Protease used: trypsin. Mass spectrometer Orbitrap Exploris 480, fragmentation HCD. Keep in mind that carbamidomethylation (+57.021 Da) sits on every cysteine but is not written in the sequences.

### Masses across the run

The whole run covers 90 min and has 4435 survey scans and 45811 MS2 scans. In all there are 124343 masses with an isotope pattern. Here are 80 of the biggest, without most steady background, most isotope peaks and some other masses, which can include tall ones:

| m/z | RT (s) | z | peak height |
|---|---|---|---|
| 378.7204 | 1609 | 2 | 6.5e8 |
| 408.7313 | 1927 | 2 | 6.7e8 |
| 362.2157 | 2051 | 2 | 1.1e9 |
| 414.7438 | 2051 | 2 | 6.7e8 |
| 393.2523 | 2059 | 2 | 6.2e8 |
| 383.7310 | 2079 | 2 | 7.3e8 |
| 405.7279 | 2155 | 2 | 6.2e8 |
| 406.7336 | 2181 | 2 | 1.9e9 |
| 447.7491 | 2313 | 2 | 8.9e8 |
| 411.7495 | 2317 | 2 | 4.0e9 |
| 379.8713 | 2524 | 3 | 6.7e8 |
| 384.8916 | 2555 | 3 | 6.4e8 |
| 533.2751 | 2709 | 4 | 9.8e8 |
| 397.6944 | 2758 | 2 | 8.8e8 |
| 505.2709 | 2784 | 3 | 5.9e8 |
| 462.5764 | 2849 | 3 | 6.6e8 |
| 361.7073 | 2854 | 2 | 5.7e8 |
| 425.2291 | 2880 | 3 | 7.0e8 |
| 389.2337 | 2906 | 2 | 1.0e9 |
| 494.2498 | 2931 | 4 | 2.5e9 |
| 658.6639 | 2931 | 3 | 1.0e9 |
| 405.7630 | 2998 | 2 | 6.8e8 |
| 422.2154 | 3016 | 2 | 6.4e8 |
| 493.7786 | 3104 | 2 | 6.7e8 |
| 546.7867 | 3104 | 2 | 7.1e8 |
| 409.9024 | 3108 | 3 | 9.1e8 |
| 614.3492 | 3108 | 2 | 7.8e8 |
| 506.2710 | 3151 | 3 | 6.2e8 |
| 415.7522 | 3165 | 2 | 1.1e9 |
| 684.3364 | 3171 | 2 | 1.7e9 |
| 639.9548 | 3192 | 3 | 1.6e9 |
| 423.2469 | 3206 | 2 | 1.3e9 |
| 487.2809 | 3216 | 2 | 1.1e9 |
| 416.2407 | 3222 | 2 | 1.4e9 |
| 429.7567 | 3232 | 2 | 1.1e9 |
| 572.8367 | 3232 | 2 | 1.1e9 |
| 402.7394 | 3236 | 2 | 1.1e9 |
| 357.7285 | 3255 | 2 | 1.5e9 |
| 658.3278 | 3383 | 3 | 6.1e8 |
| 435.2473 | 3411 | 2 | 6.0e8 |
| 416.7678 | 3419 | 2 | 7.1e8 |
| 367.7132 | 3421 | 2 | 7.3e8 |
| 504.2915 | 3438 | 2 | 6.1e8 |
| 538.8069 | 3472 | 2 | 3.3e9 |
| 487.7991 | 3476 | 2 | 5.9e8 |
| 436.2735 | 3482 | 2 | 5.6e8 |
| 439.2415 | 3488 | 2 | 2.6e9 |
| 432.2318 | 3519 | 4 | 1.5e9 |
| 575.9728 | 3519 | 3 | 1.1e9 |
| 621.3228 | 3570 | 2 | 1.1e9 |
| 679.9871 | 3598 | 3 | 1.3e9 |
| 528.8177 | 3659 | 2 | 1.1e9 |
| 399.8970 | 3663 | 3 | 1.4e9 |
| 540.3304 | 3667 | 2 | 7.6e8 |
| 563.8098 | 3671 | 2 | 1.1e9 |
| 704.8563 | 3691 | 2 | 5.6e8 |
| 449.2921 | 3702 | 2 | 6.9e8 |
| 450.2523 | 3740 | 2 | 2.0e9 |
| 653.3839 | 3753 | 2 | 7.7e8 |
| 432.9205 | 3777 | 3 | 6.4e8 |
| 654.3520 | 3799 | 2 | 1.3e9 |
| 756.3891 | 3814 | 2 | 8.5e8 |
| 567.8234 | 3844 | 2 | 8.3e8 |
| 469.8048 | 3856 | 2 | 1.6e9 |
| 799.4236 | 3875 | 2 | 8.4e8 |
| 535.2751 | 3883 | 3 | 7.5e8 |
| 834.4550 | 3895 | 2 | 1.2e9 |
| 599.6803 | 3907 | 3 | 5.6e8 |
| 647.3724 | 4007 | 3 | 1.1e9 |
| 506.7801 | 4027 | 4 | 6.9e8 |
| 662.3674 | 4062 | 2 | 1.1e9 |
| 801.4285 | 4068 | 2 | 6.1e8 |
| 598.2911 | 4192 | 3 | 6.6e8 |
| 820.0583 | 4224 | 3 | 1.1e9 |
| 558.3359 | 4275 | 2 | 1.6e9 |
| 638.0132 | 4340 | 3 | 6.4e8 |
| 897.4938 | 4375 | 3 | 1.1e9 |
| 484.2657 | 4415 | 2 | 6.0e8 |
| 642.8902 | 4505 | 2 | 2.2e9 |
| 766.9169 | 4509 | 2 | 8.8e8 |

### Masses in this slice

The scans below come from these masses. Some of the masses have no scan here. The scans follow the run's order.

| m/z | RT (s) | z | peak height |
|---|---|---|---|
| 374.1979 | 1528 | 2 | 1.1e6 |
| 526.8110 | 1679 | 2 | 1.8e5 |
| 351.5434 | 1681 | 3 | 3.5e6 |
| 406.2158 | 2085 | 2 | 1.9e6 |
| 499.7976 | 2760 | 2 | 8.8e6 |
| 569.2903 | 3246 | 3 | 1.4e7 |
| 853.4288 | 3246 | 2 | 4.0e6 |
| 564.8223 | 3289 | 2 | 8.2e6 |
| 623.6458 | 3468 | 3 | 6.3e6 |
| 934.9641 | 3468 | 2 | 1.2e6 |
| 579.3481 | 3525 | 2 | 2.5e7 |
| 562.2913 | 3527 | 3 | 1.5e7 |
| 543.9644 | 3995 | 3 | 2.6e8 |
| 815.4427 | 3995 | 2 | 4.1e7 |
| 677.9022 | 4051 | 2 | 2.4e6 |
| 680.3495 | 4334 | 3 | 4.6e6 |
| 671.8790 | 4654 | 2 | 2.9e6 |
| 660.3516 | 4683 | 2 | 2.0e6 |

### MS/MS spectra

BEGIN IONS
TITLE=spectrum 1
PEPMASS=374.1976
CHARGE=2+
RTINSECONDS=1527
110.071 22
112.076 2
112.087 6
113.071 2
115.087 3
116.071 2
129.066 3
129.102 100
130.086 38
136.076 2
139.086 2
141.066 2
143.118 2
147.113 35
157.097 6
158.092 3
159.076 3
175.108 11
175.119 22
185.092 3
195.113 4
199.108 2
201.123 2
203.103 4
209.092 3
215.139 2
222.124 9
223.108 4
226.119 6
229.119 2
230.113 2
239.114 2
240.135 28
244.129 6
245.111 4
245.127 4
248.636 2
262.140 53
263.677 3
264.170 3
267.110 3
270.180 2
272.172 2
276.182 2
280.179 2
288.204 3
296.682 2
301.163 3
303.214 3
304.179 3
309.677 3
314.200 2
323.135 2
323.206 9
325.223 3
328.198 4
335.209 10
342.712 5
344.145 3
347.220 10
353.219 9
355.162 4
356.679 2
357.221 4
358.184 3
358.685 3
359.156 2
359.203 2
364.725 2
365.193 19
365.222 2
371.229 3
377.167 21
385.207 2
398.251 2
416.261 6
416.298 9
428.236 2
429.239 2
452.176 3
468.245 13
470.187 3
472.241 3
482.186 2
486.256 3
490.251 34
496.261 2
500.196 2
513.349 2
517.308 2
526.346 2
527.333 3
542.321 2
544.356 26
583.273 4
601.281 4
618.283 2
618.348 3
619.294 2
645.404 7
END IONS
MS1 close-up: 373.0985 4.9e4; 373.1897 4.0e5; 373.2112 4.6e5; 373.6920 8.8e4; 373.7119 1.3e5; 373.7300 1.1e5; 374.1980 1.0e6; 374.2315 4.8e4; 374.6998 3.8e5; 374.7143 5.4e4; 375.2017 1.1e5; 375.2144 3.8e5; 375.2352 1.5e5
Peak annotations: y1 (147.11), y2 (262.14), y3 (377.17), y4 (490.25), b4 (371.23), b5 (486.26), b6 (601.28), y1-H2O (129.10), y1-NH3 (130.09), y2-H2O (244.13), y2-NH3 (245.11), y3-H2O (359.16), y4-H2O (472.24), b3-H2O (240.14), b4-H2O (353.22), b5-H2O (468.25), b6-H2O (583.27), a2 (143.12), precursor-H2O++ (365.19), int IDD (344.15)
Top candidate: VASIDDK - 40%

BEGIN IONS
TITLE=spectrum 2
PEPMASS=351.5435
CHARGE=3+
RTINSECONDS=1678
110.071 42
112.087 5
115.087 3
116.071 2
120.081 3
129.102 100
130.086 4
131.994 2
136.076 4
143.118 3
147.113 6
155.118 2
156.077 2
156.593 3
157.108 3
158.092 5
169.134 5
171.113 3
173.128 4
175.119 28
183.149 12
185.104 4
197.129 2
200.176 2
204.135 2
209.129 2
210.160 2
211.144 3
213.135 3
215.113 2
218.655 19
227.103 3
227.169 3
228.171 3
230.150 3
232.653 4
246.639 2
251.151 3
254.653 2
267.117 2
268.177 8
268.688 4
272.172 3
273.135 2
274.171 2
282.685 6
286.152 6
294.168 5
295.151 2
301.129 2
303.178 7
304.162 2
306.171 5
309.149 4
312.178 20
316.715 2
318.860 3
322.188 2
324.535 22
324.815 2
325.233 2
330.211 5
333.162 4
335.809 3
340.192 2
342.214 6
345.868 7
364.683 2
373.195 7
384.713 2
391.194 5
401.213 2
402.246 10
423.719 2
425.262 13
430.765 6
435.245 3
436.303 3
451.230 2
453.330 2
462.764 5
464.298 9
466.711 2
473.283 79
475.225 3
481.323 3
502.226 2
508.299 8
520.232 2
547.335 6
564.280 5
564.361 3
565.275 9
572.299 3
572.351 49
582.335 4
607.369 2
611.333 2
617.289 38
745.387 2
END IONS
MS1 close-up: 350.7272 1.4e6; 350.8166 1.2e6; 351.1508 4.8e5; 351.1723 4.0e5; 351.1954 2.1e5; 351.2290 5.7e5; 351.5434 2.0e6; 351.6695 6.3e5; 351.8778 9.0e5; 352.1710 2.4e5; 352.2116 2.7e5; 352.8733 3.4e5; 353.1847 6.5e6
Peak annotations: y1 (175.12), y2 (312.18), y2++ (156.59), y3 (425.26), y3++ (213.14), y4 (572.30), y6++ (384.71), y7++ (462.76), b4 (481.32), y1-H2O (157.11), y1-NH3 (158.09), y2-H2O (294.17), y2-NH3 (295.15), y4-CH4SO (508.30), y5-CH4SO (607.37), y7-CH4SO++ (430.77), b2-NH3 (268.18), b4-NH3 (464.30), b4-NH3++ (232.65), b5-CH4SO (564.36), b5-NH3 (611.33), b5-NH3++ (306.17), a4 (453.33), precursor-CH4SO+++ (330.21), precursor-NH3+++ (345.87), imm H (110.07), imm R-NH3 (112.09)
Top candidate: KRPVM(+15.99)IHR - 99%

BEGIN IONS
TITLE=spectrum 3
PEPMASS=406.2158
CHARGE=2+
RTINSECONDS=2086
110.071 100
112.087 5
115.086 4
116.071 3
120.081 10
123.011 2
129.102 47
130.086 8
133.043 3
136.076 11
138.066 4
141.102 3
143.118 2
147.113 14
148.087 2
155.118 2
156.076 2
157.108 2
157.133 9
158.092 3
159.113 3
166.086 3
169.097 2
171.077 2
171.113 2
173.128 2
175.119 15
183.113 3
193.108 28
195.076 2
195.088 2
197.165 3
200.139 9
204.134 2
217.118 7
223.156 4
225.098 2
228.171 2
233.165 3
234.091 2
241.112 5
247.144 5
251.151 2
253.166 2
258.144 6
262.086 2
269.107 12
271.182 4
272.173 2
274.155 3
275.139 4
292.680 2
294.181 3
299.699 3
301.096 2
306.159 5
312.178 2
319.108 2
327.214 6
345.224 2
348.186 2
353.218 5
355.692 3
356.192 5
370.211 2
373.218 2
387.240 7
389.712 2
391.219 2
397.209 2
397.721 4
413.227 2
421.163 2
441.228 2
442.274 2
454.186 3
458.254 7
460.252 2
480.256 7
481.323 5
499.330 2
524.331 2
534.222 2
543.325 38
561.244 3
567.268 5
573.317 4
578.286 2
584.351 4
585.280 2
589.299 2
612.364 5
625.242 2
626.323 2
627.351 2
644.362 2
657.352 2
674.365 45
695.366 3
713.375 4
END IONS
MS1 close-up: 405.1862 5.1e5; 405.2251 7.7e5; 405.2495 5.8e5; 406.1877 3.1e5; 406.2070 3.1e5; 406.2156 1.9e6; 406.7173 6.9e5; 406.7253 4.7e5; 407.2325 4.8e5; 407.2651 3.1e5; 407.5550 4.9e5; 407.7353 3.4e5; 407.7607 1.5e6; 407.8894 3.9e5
Peak annotations: y2 (217.12), y3 (373.22), y5 (543.33), y6 (674.37), b2 (269.11), y3-NH3 (356.19), b5-NH3 (578.29), a2 (241.11), precursor-H2O++ (397.21), int GIR (327.21), int MGIR (458.25), imm H (110.07), imm R-NH3 (112.09)
Top candidate: HMGIRPT - 80%

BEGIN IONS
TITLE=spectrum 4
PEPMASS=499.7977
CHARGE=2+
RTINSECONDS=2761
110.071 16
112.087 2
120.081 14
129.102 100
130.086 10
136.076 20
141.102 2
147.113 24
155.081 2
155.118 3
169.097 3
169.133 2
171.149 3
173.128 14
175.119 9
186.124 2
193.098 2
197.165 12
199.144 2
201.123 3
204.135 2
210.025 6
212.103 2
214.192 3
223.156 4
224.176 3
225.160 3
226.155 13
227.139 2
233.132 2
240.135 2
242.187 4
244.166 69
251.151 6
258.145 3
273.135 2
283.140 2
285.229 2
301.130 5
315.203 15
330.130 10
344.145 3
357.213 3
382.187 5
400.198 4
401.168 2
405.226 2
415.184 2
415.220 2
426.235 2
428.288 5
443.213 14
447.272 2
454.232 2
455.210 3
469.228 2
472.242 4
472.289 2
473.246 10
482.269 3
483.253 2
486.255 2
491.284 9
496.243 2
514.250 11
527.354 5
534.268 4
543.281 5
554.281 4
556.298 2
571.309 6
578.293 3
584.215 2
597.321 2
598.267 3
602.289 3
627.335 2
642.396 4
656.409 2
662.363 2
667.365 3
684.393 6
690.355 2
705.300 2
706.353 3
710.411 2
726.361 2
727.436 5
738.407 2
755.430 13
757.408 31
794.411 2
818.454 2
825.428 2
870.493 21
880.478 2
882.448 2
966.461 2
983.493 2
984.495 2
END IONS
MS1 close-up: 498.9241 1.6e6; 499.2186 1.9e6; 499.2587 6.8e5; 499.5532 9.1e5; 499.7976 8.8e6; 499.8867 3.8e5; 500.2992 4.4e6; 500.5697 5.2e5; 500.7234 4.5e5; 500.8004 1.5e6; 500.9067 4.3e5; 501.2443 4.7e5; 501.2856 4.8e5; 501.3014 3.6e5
Peak annotations: y1 (147.11), y2 (244.17), y3 (315.20), y4 (428.29), y5 (527.35), y7 (757.41), y8 (870.49), b2 (242.19), b3 (357.21), b4 (472.24), b5 (571.31), b6 (684.39), b7 (755.43), y1-H2O (129.10), y1-NH3 (130.09), y2-H2O (226.16), y2-NH3 (227.14), b2-H2O (224.18), b2-NH3 (225.16), b4-H2O (454.23), b4-NH3 (455.21), b5-NH3 (554.28), b6-NH3 (667.37), b7-NH3 (738.41), a2 (214.19), a7 (727.44), precursor-NH3++ (491.28), int DDV (330.13), int IDD (344.15), int IDDV (443.21)
Top candidate: KIDDVLAPK - 99%

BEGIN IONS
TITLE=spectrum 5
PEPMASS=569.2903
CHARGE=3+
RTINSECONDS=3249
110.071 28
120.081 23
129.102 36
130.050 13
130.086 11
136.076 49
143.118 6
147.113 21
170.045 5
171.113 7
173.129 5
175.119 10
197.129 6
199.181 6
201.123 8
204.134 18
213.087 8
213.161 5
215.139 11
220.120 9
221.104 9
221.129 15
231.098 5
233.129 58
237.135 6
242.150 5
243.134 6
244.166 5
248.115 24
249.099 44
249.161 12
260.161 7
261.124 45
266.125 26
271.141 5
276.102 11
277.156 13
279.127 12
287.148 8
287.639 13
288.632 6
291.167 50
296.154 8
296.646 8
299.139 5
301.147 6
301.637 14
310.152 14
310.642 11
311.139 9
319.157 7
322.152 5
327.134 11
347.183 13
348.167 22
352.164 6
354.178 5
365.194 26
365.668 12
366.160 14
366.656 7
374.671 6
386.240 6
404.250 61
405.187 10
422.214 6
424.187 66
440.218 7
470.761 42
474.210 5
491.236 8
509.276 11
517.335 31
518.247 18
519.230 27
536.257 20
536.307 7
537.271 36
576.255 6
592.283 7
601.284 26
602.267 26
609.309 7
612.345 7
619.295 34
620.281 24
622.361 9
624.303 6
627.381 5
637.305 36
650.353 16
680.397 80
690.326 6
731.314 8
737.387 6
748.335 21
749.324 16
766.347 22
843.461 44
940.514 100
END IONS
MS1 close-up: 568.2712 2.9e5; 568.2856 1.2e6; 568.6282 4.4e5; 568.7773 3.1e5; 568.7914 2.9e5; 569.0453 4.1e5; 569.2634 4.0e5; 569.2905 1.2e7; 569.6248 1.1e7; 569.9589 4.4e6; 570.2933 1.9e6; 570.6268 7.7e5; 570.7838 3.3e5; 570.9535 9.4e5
Peak annotations: y1 (147.11), y2 (204.13), y3 (291.17), y4 (404.25), y5 (517.34), y6 (680.40), y7 (843.46), y8 (940.51), y8++ (470.76), b2 (266.13), b3 (365.19), b4 (422.21), b5 (536.26), b6 (637.31), b6++ (319.16), b7 (766.35), y1-H2O (129.10), y1-NH3 (130.09), y4-H2O (386.24), b2-H2O (248.12), b2-NH3 (249.10), b3-H2O (347.18), b3-NH3 (348.17), b4-NH3 (405.19), b5-H2O (518.25), b5-NH3 (519.23), b6-H2O (619.30), b6-NH3 (620.28), b6-H2O++ (310.15), b6-NH3++ (310.64), b7-H2O (748.34), b7-NH3 (749.32), b7-H2O++ (374.67), a6 (609.31), int LS-CO (173.13), int LS (201.12), int TE-H2O (213.09), int TE (231.10), int PY-CO (233.13), int HV (237.14), int YI-CO (249.16), int PY (261.12), int VGN (271.14), int YI (277.16), int YY-CO (299.14), int YY (327.13), int PYY (424.19), int YYI (440.22), int PYYI (537.27), int PYYIL (650.35), int PYYILS (737.39), imm H (110.07), imm Y (136.08)
Top candidate: QHVGNTEPYYILSGK - 99%

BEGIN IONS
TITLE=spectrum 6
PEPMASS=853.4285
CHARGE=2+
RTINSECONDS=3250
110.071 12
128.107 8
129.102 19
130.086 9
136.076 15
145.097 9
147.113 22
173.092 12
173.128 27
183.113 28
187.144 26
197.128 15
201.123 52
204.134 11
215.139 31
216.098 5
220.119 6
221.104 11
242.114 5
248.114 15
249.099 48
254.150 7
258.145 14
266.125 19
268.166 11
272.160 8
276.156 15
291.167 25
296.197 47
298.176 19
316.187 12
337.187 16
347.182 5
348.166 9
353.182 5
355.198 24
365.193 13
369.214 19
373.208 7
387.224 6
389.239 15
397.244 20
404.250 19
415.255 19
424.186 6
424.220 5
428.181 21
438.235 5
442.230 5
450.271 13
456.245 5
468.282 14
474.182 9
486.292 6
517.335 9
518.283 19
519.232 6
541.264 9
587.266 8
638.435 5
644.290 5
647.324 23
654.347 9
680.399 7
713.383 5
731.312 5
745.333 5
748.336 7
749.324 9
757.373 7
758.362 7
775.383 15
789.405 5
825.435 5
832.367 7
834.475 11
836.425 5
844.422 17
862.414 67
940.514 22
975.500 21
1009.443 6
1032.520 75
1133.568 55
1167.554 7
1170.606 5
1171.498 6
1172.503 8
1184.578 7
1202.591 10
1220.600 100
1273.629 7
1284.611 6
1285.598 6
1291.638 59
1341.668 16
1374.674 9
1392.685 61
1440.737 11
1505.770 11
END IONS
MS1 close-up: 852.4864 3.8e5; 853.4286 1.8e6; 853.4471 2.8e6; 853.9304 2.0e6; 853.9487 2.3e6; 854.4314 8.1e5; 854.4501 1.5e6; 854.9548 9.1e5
Same neutral mass as scan 5, at another charge and at about the same time. The peaks in common include scan 5's b3, y1, y2, y3, y4, y5, y6 and y8.
Peak annotations: y1 (147.11), y2 (204.13), y3 (291.17), y4 (404.25), y5 (517.34), y6 (680.40), y8 (940.51), y10 (1170.61), y12 (1341.67), y13 (1440.74), y14++ (789.41), b2 (266.13), b3 (365.19), y1-H2O (129.10), y1-NH3 (130.09), y4-NH3 (387.22), b2-H2O (248.11), b2-NH3 (249.10), b3-H2O (347.18), b3-NH3 (348.17), b5-NH3 (519.23), b7-H2O (748.34), b7-NH3 (749.32), b9-NH3 (1009.44), b10-NH3 (1172.50), b11-H2O (1284.61), precursor-H2O++ (844.42), int LSG (258.15), int PYY (424.19), imm H (110.07), imm Y (136.08)
Top candidate: QHVGNTEPYYILSGK - 99%

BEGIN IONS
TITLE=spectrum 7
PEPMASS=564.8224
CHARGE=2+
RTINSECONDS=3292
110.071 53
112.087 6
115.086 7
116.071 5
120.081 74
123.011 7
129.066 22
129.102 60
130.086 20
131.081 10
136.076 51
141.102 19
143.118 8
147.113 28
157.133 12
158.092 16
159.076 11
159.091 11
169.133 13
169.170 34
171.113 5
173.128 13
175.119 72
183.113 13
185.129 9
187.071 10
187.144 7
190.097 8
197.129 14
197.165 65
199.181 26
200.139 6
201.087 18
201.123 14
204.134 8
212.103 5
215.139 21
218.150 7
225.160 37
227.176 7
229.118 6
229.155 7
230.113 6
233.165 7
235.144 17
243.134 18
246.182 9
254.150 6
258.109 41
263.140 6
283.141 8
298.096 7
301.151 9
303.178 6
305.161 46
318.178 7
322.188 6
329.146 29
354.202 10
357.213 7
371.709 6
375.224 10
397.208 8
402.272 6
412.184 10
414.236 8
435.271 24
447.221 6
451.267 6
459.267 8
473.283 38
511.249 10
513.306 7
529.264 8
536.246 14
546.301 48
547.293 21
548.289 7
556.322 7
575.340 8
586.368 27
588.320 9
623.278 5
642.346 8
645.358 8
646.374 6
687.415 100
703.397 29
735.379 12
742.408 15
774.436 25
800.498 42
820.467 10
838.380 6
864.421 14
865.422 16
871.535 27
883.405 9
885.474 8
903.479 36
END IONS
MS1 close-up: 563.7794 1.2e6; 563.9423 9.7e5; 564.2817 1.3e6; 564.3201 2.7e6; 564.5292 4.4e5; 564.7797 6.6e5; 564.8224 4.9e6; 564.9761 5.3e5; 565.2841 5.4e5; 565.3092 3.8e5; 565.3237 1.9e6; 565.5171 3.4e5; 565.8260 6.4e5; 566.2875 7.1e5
Peak annotations: y1 (175.12), y2 (303.18), y4 (473.28), y5 (586.37), y6 (687.42), y7 (800.50), y8 (871.54), b2 (129.07), b3 (258.11), b4 (329.15), y1-NH3 (158.09), a3 (230.11), a4 (301.15), imm R-NH3 (112.09)
Top candidate: AGEAITLGIQR - 99%
Probable co-eluting peptide: LLSNHIAAMPVVENGK, charge 3, m/z 564.98; its peaks: y1 (147.11), y2 (204.13), b2 (227.18), y3 (318.18), y4 (447.22), y6 (645.36), y7 (742.41), b8 (820.47)

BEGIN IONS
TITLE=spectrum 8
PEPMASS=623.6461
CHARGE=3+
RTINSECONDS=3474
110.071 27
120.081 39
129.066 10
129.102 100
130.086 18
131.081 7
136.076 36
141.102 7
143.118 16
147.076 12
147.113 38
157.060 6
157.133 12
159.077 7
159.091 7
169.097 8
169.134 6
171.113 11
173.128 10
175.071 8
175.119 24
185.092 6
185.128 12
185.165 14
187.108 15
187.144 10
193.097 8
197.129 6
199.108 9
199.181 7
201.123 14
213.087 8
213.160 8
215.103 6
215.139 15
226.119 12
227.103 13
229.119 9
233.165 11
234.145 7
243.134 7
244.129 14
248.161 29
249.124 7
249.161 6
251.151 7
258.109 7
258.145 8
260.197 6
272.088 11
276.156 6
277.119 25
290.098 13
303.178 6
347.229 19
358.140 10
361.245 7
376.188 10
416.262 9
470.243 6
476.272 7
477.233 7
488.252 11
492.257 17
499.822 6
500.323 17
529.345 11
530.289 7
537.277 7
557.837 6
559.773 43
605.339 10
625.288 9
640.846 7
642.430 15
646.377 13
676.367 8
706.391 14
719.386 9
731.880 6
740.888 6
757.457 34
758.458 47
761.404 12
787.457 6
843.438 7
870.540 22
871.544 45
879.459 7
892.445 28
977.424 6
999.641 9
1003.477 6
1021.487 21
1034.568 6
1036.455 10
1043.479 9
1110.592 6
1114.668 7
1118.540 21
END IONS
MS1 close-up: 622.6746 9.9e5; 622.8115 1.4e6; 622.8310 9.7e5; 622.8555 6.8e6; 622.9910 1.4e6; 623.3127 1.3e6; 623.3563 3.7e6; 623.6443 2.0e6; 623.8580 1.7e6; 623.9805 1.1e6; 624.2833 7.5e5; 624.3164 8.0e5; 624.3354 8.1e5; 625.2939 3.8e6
Peak annotations: y1 (147.11), y2 (276.16), y7 (787.46), y12++ (640.85), y13++ (676.37), y14++ (740.89), b2 (175.07), b3 (290.10), y1-H2O (129.10), y1-NH3 (130.09), y2-H2O (258.15), y14-H2O++ (731.88), b2-H2O (157.06), b3-H2O (272.09), a2 (147.08), imm H (110.07)
Top candidate: SSDVEAGLGEHGLEVLEK - 90%

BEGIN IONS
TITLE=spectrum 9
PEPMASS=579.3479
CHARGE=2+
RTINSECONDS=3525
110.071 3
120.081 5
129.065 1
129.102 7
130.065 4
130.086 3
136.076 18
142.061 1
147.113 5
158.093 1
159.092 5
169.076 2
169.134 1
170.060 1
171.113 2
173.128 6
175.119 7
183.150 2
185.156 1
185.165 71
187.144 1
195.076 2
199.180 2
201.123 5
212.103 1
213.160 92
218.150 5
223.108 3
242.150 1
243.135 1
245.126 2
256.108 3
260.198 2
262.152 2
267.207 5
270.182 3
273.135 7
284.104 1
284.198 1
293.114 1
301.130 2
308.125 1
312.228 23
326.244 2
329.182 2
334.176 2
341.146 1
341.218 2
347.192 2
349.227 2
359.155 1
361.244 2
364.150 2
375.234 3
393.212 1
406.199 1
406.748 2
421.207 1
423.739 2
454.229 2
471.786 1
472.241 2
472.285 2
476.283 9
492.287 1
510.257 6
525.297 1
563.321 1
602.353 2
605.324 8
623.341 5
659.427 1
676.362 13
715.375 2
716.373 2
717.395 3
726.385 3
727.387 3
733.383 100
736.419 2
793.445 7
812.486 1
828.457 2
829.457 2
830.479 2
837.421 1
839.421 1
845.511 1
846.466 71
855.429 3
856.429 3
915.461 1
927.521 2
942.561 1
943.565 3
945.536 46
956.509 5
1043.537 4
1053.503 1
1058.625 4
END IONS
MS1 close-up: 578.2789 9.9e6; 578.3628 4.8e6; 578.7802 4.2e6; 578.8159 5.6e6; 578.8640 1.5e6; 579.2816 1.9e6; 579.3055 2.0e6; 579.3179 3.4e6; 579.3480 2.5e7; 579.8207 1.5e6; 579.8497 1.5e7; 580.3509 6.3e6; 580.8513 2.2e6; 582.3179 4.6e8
Peak annotations: y1 (175.12), y2 (262.15), y3 (375.23), y4 (476.28), y5 (605.32), y6 (676.36), y7 (733.38), y8 (846.47), y8++ (423.74), y9 (945.54), y10 (1058.63), b2 (213.16), b3 (312.23), y1-NH3 (158.09), y2-NH3 (245.13), y7-H2O (715.38), y8-H2O (828.46), y9-H2O (927.52), a2 (185.17), int GA (129.07), int IG (171.11), int LS-CO (173.13), int LS (201.12), int IGA (242.15), int VIG (270.18), int LVI (326.24), int VIGA (341.22), int GAET (359.16)
Top candidate: VLVIGAETLSR - 99%
Probable co-eluting peptide: NWEYAMTIK, charge 2, m/z 578.28; its peaks: y1 (147.11), y2 (260.20), b2 (301.13), y3 (361.24), y4 (492.29), y5 (563.32), y6 (726.39), y7 (855.43)

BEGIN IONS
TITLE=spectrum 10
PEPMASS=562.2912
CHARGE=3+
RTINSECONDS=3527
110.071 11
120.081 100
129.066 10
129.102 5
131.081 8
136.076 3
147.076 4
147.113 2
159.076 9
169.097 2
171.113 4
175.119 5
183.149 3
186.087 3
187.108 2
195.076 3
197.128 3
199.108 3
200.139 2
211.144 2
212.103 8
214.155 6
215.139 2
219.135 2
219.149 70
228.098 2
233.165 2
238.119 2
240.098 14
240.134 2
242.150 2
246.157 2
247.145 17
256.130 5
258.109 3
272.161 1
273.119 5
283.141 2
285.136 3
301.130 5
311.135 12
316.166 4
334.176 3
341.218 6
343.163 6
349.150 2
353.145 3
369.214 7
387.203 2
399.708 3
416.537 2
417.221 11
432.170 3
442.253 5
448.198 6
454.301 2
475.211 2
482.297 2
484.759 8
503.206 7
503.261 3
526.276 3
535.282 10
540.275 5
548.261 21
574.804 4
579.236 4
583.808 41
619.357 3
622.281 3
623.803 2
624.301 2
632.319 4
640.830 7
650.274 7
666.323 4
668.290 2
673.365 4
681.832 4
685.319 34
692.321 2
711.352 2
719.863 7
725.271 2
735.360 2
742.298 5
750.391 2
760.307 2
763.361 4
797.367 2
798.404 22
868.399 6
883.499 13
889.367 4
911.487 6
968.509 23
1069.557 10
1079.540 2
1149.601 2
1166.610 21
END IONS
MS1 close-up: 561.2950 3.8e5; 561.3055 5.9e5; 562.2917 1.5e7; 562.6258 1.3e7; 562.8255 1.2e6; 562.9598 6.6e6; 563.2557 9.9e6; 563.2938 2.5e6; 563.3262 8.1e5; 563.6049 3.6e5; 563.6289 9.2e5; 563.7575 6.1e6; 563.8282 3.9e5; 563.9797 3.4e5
Peak annotations: y1 (175.12), y2 (246.16), y4 (417.22), y5 (548.26), y6 (685.32), y6++ (343.16), y7 (798.40), y7++ (399.71), y8 (911.49), y9 (968.51), y9++ (484.76), y10 (1069.56), y10++ (535.28), y11 (1166.61), y11++ (583.81), y12++ (640.83), y14++ (719.86), b2 (247.15), b3 (334.18), y6-NH3 (668.29), y10-H2O++ (526.28), y11-H2O++ (574.80), y12-NH3++ (632.32), b3-H2O (316.17), b4-H2O (387.20), b14-H2O++ (711.35), a2 (219.15), int SA-CO (131.08), int SA (159.08), int VS-H2O (169.10), int GL (171.11), int AN (186.09), int VS (187.11), int PT (199.11), int NP (212.10), int PTG-H2O (238.12), int PTG (256.13), int TGL (272.16), int SAN (273.12), int ANP (283.14), int PTGL (369.21), int PTGLL (482.30), int PTGLLH (619.36), imm H (110.07), imm F (120.08)
Top candidate: FVSANPTGLLHMGNAR - 99%

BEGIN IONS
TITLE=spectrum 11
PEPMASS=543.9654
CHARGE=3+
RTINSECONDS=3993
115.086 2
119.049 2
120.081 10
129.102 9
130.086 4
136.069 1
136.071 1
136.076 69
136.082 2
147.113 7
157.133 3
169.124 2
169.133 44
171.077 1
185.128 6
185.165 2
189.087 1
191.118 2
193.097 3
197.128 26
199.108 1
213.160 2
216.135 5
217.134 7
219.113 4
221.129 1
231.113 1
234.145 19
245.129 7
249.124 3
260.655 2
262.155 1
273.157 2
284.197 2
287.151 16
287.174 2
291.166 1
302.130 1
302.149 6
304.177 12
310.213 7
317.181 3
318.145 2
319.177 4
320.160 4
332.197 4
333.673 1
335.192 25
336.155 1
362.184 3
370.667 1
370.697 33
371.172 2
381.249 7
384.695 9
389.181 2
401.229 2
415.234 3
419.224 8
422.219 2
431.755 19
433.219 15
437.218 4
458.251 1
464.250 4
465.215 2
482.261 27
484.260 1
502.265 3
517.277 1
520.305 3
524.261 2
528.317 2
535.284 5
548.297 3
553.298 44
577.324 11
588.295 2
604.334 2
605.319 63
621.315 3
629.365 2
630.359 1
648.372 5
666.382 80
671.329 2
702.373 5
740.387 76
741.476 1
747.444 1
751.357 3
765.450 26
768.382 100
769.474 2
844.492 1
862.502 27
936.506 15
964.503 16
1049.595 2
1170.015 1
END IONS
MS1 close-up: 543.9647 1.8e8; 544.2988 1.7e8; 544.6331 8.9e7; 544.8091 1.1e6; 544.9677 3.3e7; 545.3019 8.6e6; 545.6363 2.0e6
Peak annotations: y1 (147.11), y2 (234.15), y3 (335.19), y4 (482.26), y5 (553.30), y6 (666.38), y7 (765.45), y8 (862.50), y8++ (431.76), b2 (304.18), b3 (401.23), b4 (548.30), b5 (605.32), b6 (768.38), b6++ (384.70), b7++ (433.22), b8 (964.50), y1-H2O (129.10), y1-NH3 (130.09), y2-H2O (216.14), y3-H2O (317.18), y4-H2O (464.25), y5-H2O (535.28), y6-H2O (648.37), y7-H2O (747.44), y8-H2O (844.49), b2-NH3 (287.15), b5-NH3 (588.30), b6-NH3 (751.36), a4 (520.31), a5 (577.32), a6 (740.39), a8 (936.51), int IA-CO (157.13), int PV-CO (169.13), int TS-H2O (171.08), int IA (185.13), int VI-CO (185.17), int TS (189.09), int AF-CO (191.12), int PV (197.13), int VI (213.16), int PF-CO (217.13), int AF (219.11), int FT-CO (221.13), int FT-H2O (231.11), int PF (245.13), int FT (249.12), int VIA (284.20), int PFG (302.15), int PVI (310.21), int GYP (318.15), int AFT (320.16), int IAF (332.20), int FTS (336.16), int PVIA (381.25), int RPFG (458.25), int PFGY (465.22), int PVIAF (528.32), int PVIAFT (629.37), imm F (120.08), imm Y (136.08)
Top candidate: FRPFGYPVIAFTSK - 99%

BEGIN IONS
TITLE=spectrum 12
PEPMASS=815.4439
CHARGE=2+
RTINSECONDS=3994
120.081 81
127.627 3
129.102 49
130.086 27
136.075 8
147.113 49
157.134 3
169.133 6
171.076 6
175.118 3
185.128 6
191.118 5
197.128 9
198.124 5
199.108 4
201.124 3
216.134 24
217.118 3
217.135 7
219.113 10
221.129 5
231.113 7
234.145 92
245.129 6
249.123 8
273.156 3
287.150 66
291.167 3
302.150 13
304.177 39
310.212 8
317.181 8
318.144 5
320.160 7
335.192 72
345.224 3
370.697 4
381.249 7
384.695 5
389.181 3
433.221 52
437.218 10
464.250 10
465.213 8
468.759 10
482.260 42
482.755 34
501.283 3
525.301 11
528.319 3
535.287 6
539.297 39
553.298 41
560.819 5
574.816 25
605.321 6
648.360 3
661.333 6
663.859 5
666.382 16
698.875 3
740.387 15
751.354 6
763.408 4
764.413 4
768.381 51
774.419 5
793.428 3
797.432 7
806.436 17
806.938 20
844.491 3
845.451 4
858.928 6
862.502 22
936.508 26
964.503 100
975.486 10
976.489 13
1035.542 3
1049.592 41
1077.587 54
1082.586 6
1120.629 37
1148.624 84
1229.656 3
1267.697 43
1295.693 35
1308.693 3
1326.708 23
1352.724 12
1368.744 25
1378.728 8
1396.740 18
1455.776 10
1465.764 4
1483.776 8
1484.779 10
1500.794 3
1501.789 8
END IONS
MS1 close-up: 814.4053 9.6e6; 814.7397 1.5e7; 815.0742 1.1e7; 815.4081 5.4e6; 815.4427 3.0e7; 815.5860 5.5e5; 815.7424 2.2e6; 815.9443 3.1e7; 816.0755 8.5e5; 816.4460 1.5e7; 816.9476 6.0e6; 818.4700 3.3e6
Same neutral mass as scan 11, at another charge and at about the same time. Shared peaks include that scan's b8, y1, y2, y3, y4, y5, y6 and y8.
Peak annotations: y1 (147.11), y2 (234.15), y3 (335.19), y4 (482.26), y5 (553.30), y6 (666.38), y8 (862.50), y10 (1082.59), y11 (1229.66), y12 (1326.71), y12++ (663.86), b2 (304.18), b5 (605.32), b6 (768.38), b7++ (433.22), b8 (964.50), b8++ (482.76), b9 (1077.59), b9++ (539.30), b10 (1148.62), b10++ (574.82), b11 (1295.69), b12 (1396.74), b12++ (698.88), b13 (1483.78), y1-H2O (129.10), y1-NH3 (130.09), y2-H2O (216.13), y2-NH3 (217.12), y3-H2O (317.18), y4-H2O (464.25), y5-H2O (535.29), y8-H2O (844.49), y12-H2O (1308.69), b2-NH3 (287.15), b6-NH3 (751.35), b12-H2O (1378.73), b13-H2O (1465.76), a6 (740.39), a8 (936.51), a9 (1049.59), a10 (1120.63), a11 (1267.70), a12 (1368.74), a13 (1455.78), precursor-H2O++ (806.44), int IA-CO (157.13), int PV-CO (169.13), int IA (185.13), int AF-CO (191.12), int PV (197.13), int PF-CO (217.14), int AF (219.11), int FT-CO (221.13), int FT-H2O (231.11), int PF (245.13), int FT (249.12), int PFG (302.15), int PVI (310.21), int GYP (318.14), int AFT (320.16), int PVIA (381.25), int PFGY (465.21), int PVIAF (528.32), int PFGYPV (661.33), imm F (120.08), imm Y (136.08), precursor-H2O++ M+1 (806.94), b13 M+1 (1484.78)
Top candidate: FRPFGYPVIAFTSK - 99%

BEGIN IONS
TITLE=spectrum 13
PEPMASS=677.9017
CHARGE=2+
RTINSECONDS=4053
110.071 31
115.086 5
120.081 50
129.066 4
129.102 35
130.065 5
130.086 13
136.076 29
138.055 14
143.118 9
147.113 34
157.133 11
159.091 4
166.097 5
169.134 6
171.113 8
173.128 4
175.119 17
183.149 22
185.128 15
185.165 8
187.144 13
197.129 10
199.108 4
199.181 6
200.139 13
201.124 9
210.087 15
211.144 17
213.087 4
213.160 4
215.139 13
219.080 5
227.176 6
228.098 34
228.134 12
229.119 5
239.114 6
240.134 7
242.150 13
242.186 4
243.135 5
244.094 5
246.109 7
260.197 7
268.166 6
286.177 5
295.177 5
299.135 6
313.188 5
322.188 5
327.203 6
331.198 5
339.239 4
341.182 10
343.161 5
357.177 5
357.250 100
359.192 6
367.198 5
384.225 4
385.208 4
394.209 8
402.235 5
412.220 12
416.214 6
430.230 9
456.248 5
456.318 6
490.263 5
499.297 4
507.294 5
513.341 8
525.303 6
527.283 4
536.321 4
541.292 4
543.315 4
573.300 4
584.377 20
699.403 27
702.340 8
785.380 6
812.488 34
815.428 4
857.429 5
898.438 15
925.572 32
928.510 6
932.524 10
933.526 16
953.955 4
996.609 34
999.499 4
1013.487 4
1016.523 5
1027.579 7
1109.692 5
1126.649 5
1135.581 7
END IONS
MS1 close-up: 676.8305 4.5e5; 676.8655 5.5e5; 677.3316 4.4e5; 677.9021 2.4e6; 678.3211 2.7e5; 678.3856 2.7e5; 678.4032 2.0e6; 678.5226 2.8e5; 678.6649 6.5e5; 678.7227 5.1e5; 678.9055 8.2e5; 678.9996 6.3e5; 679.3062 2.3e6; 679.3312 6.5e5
Peak annotations: y1 (147.11), y2 (260.20), y3 (357.25), y4 (456.32), y5 (513.34), y6 (584.38), y7 (699.40), y8 (812.49), y9 (925.57), y10 (996.61), y11 (1109.69), b3 (246.11), b4 (359.19), b5 (430.23), b6 (543.32), y1-H2O (129.10), y1-NH3 (130.09), y2-H2O (242.19), y3-H2O (339.24), b3-H2O (228.10), b4-H2O (341.18), b5-H2O (412.22), b6-H2O (525.30), a4 (331.20), a5 (402.24), int AGV (228.13), int DAG (244.09), int TLA-H2O (268.17), int TLA (286.18), int DAGV (343.16), int LDAG (357.18)
Top candidate: GSTLALLDAGVPIK - 99%

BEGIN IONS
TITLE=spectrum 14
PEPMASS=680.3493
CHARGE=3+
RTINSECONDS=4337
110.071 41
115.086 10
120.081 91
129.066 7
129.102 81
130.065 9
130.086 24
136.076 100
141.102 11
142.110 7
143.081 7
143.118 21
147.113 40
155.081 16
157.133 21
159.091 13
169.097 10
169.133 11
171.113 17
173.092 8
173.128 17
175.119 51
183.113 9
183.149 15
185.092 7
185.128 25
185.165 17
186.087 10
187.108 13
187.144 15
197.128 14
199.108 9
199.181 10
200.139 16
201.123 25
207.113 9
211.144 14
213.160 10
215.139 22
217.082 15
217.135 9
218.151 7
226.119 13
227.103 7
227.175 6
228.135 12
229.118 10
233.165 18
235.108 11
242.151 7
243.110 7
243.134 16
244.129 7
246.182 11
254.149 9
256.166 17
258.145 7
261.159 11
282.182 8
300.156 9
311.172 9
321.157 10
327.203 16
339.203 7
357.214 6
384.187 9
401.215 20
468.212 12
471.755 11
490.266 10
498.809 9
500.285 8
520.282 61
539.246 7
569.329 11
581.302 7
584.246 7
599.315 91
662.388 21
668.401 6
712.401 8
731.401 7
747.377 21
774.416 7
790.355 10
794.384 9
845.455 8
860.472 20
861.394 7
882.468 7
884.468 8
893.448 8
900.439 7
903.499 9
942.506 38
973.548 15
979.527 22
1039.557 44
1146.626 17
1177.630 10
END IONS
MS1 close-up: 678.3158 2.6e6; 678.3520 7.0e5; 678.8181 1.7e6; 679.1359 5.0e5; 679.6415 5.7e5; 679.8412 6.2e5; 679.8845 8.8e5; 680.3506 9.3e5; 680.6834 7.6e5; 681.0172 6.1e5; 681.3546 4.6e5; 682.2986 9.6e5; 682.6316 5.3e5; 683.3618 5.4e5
Peak annotations: y1 (147.11), y2 (218.15), y6 (662.39), y8 (882.47), y9 (979.53), y9++ (490.27), y1-H2O (129.10), y1-NH3 (130.09), y2-H2O (200.14), y2-NH3 (201.12), b8-H2O (900.44), imm Y (136.08)
Top candidate: ETALCIVMAAPGYPLAYAK - 50%

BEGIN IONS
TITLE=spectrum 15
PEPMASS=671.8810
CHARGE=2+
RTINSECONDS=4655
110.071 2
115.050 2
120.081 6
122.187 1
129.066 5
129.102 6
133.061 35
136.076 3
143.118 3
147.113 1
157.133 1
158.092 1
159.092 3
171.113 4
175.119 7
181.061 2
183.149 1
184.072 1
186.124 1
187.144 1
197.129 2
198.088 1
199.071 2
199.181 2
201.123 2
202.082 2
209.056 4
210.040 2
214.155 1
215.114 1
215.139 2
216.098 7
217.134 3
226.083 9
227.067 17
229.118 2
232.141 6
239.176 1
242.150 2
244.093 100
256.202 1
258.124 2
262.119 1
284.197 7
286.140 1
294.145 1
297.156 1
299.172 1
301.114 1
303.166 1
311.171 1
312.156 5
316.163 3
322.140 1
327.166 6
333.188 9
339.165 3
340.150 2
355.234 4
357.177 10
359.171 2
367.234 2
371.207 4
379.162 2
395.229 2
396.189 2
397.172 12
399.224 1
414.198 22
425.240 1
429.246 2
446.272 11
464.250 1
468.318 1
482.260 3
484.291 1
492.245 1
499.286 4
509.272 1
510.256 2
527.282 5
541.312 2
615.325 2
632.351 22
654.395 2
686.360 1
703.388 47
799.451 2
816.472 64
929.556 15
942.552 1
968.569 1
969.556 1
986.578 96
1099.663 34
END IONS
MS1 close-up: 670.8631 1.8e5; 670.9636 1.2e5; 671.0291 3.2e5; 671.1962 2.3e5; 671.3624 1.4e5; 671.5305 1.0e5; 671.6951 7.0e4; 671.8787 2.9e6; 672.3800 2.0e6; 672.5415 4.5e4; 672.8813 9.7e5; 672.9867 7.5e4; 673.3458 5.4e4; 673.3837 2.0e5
Peak annotations: y1 (175.12), y2 (232.14), y3 (333.19), y4 (446.27), y5 (632.35), y6 (703.39), y7 (816.47), y8 (929.56), y9 (986.58), y10 (1099.66), b2 (244.09), b3 (357.18), b4 (414.20), b5 (527.28), y1-NH3 (158.09), y2-NH3 (215.11), y3-NH3 (316.16), y4-NH3 (429.25), y5-NH3 (615.33), y6-NH3 (686.36), y7-NH3 (799.45), y9-H2O (968.57), y9-NH3 (969.56), b2-H2O (226.08), b2-NH3 (227.07), b3-H2O (339.17), b3-NH3 (340.15), b4-H2O (396.19), b4-NH3 (397.17), b5-H2O (509.27), b5-NH3 (510.26), a2 (216.10), a5 (499.29), int IG-CO (143.12), int IG (171.11), int LT-CO (187.14), int LT-H2O (197.13), int QI-CO (214.16), int LT (215.14), int QI (242.15), int AW (258.12), int IGI (284.20), int QIG (299.17), int GIIA (355.23), int IAW (371.21), int IIAW (484.29), imm W (159.09)
Top candidate: DQIGIIAWLTGR - 99%

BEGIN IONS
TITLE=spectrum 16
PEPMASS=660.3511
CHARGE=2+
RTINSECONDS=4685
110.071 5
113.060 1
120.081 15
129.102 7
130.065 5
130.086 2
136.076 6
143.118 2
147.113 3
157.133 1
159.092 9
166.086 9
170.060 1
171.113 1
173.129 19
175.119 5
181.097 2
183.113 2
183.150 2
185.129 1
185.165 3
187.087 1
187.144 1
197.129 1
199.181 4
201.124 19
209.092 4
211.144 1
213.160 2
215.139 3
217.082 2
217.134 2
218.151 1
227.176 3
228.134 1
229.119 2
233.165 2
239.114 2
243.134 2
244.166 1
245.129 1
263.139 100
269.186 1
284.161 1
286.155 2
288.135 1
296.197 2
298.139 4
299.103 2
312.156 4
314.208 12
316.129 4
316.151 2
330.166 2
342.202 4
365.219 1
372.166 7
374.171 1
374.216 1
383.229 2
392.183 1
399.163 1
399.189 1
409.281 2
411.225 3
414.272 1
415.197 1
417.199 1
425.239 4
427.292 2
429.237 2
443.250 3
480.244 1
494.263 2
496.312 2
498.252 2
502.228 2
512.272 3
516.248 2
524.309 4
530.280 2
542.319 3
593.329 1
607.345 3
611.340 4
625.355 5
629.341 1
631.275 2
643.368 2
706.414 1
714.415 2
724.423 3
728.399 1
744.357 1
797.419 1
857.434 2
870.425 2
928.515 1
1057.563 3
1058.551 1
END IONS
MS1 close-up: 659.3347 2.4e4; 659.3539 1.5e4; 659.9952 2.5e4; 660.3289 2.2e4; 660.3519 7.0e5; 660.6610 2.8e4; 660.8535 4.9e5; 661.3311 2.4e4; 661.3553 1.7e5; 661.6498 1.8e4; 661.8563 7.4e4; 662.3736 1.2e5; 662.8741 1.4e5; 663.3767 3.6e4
Peak annotations: y1 (166.09), y2 (263.14), y3 (392.18), b2 (201.12), b3 (314.21), b4 (427.29), b5 (542.32), b6 (643.37), b8 (928.52), b9 (1057.56), y2-H2O (245.13), y3-H2O (374.17), b2-H2O (183.11), b3-H2O (296.20), b4-H2O (409.28), b5-H2O (524.31), b6-H2O (625.36), b7-H2O (724.42), a2 (173.13), int VL-CO (185.17), int LI-CO (199.18), int VL (213.16), int DT (217.08), int LI (227.18), int ID (229.12), int VW (286.16), int WE-CO (288.14), int DTV-H2O (298.14), int IDT-H2O (312.16), int WE (316.13), int DTV (316.15), int IDT (330.17), int LID (342.20), int VWE (415.20), int IDTV (429.24), int LIDT (443.25), int DTVW (502.23), int TVWE (516.25), imm F (120.08), imm W (159.09)
Top candidate: TVLIDTVWEPF - 99%

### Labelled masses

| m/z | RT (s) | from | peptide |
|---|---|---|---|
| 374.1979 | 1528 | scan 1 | VASIDDK (only a guess) |
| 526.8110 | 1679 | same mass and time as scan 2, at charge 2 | KRPVM(+15.99)IHR |
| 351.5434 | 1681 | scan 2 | KRPVM(+15.99)IHR |
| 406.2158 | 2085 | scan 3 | HMGIRPT (uncertain) |
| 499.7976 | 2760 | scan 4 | KIDDVLAPK |
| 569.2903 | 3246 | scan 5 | QHVGNTEPYYILSGK |
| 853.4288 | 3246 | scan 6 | QHVGNTEPYYILSGK |
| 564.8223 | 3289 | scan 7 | AGEAITLGIQR |
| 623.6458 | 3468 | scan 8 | SSDVEAGLGEHGLEVLEK |
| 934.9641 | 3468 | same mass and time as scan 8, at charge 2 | SSDVEAGLGEHGLEVLEK |
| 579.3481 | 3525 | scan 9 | VLVIGAETLSR |
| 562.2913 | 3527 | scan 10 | FVSANPTGLLHMGNAR |
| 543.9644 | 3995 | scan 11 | FRPFGYPVIAFTSK |
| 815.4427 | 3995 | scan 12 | FRPFGYPVIAFTSK |
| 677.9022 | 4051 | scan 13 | GSTLALLDAGVPIK |
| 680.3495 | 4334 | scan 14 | ETALCIVMAAPGYPLAYAK (uncertain) |
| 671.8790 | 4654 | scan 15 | DQIGIIAWLTGR |
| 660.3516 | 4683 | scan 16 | TVLIDTVWEPF |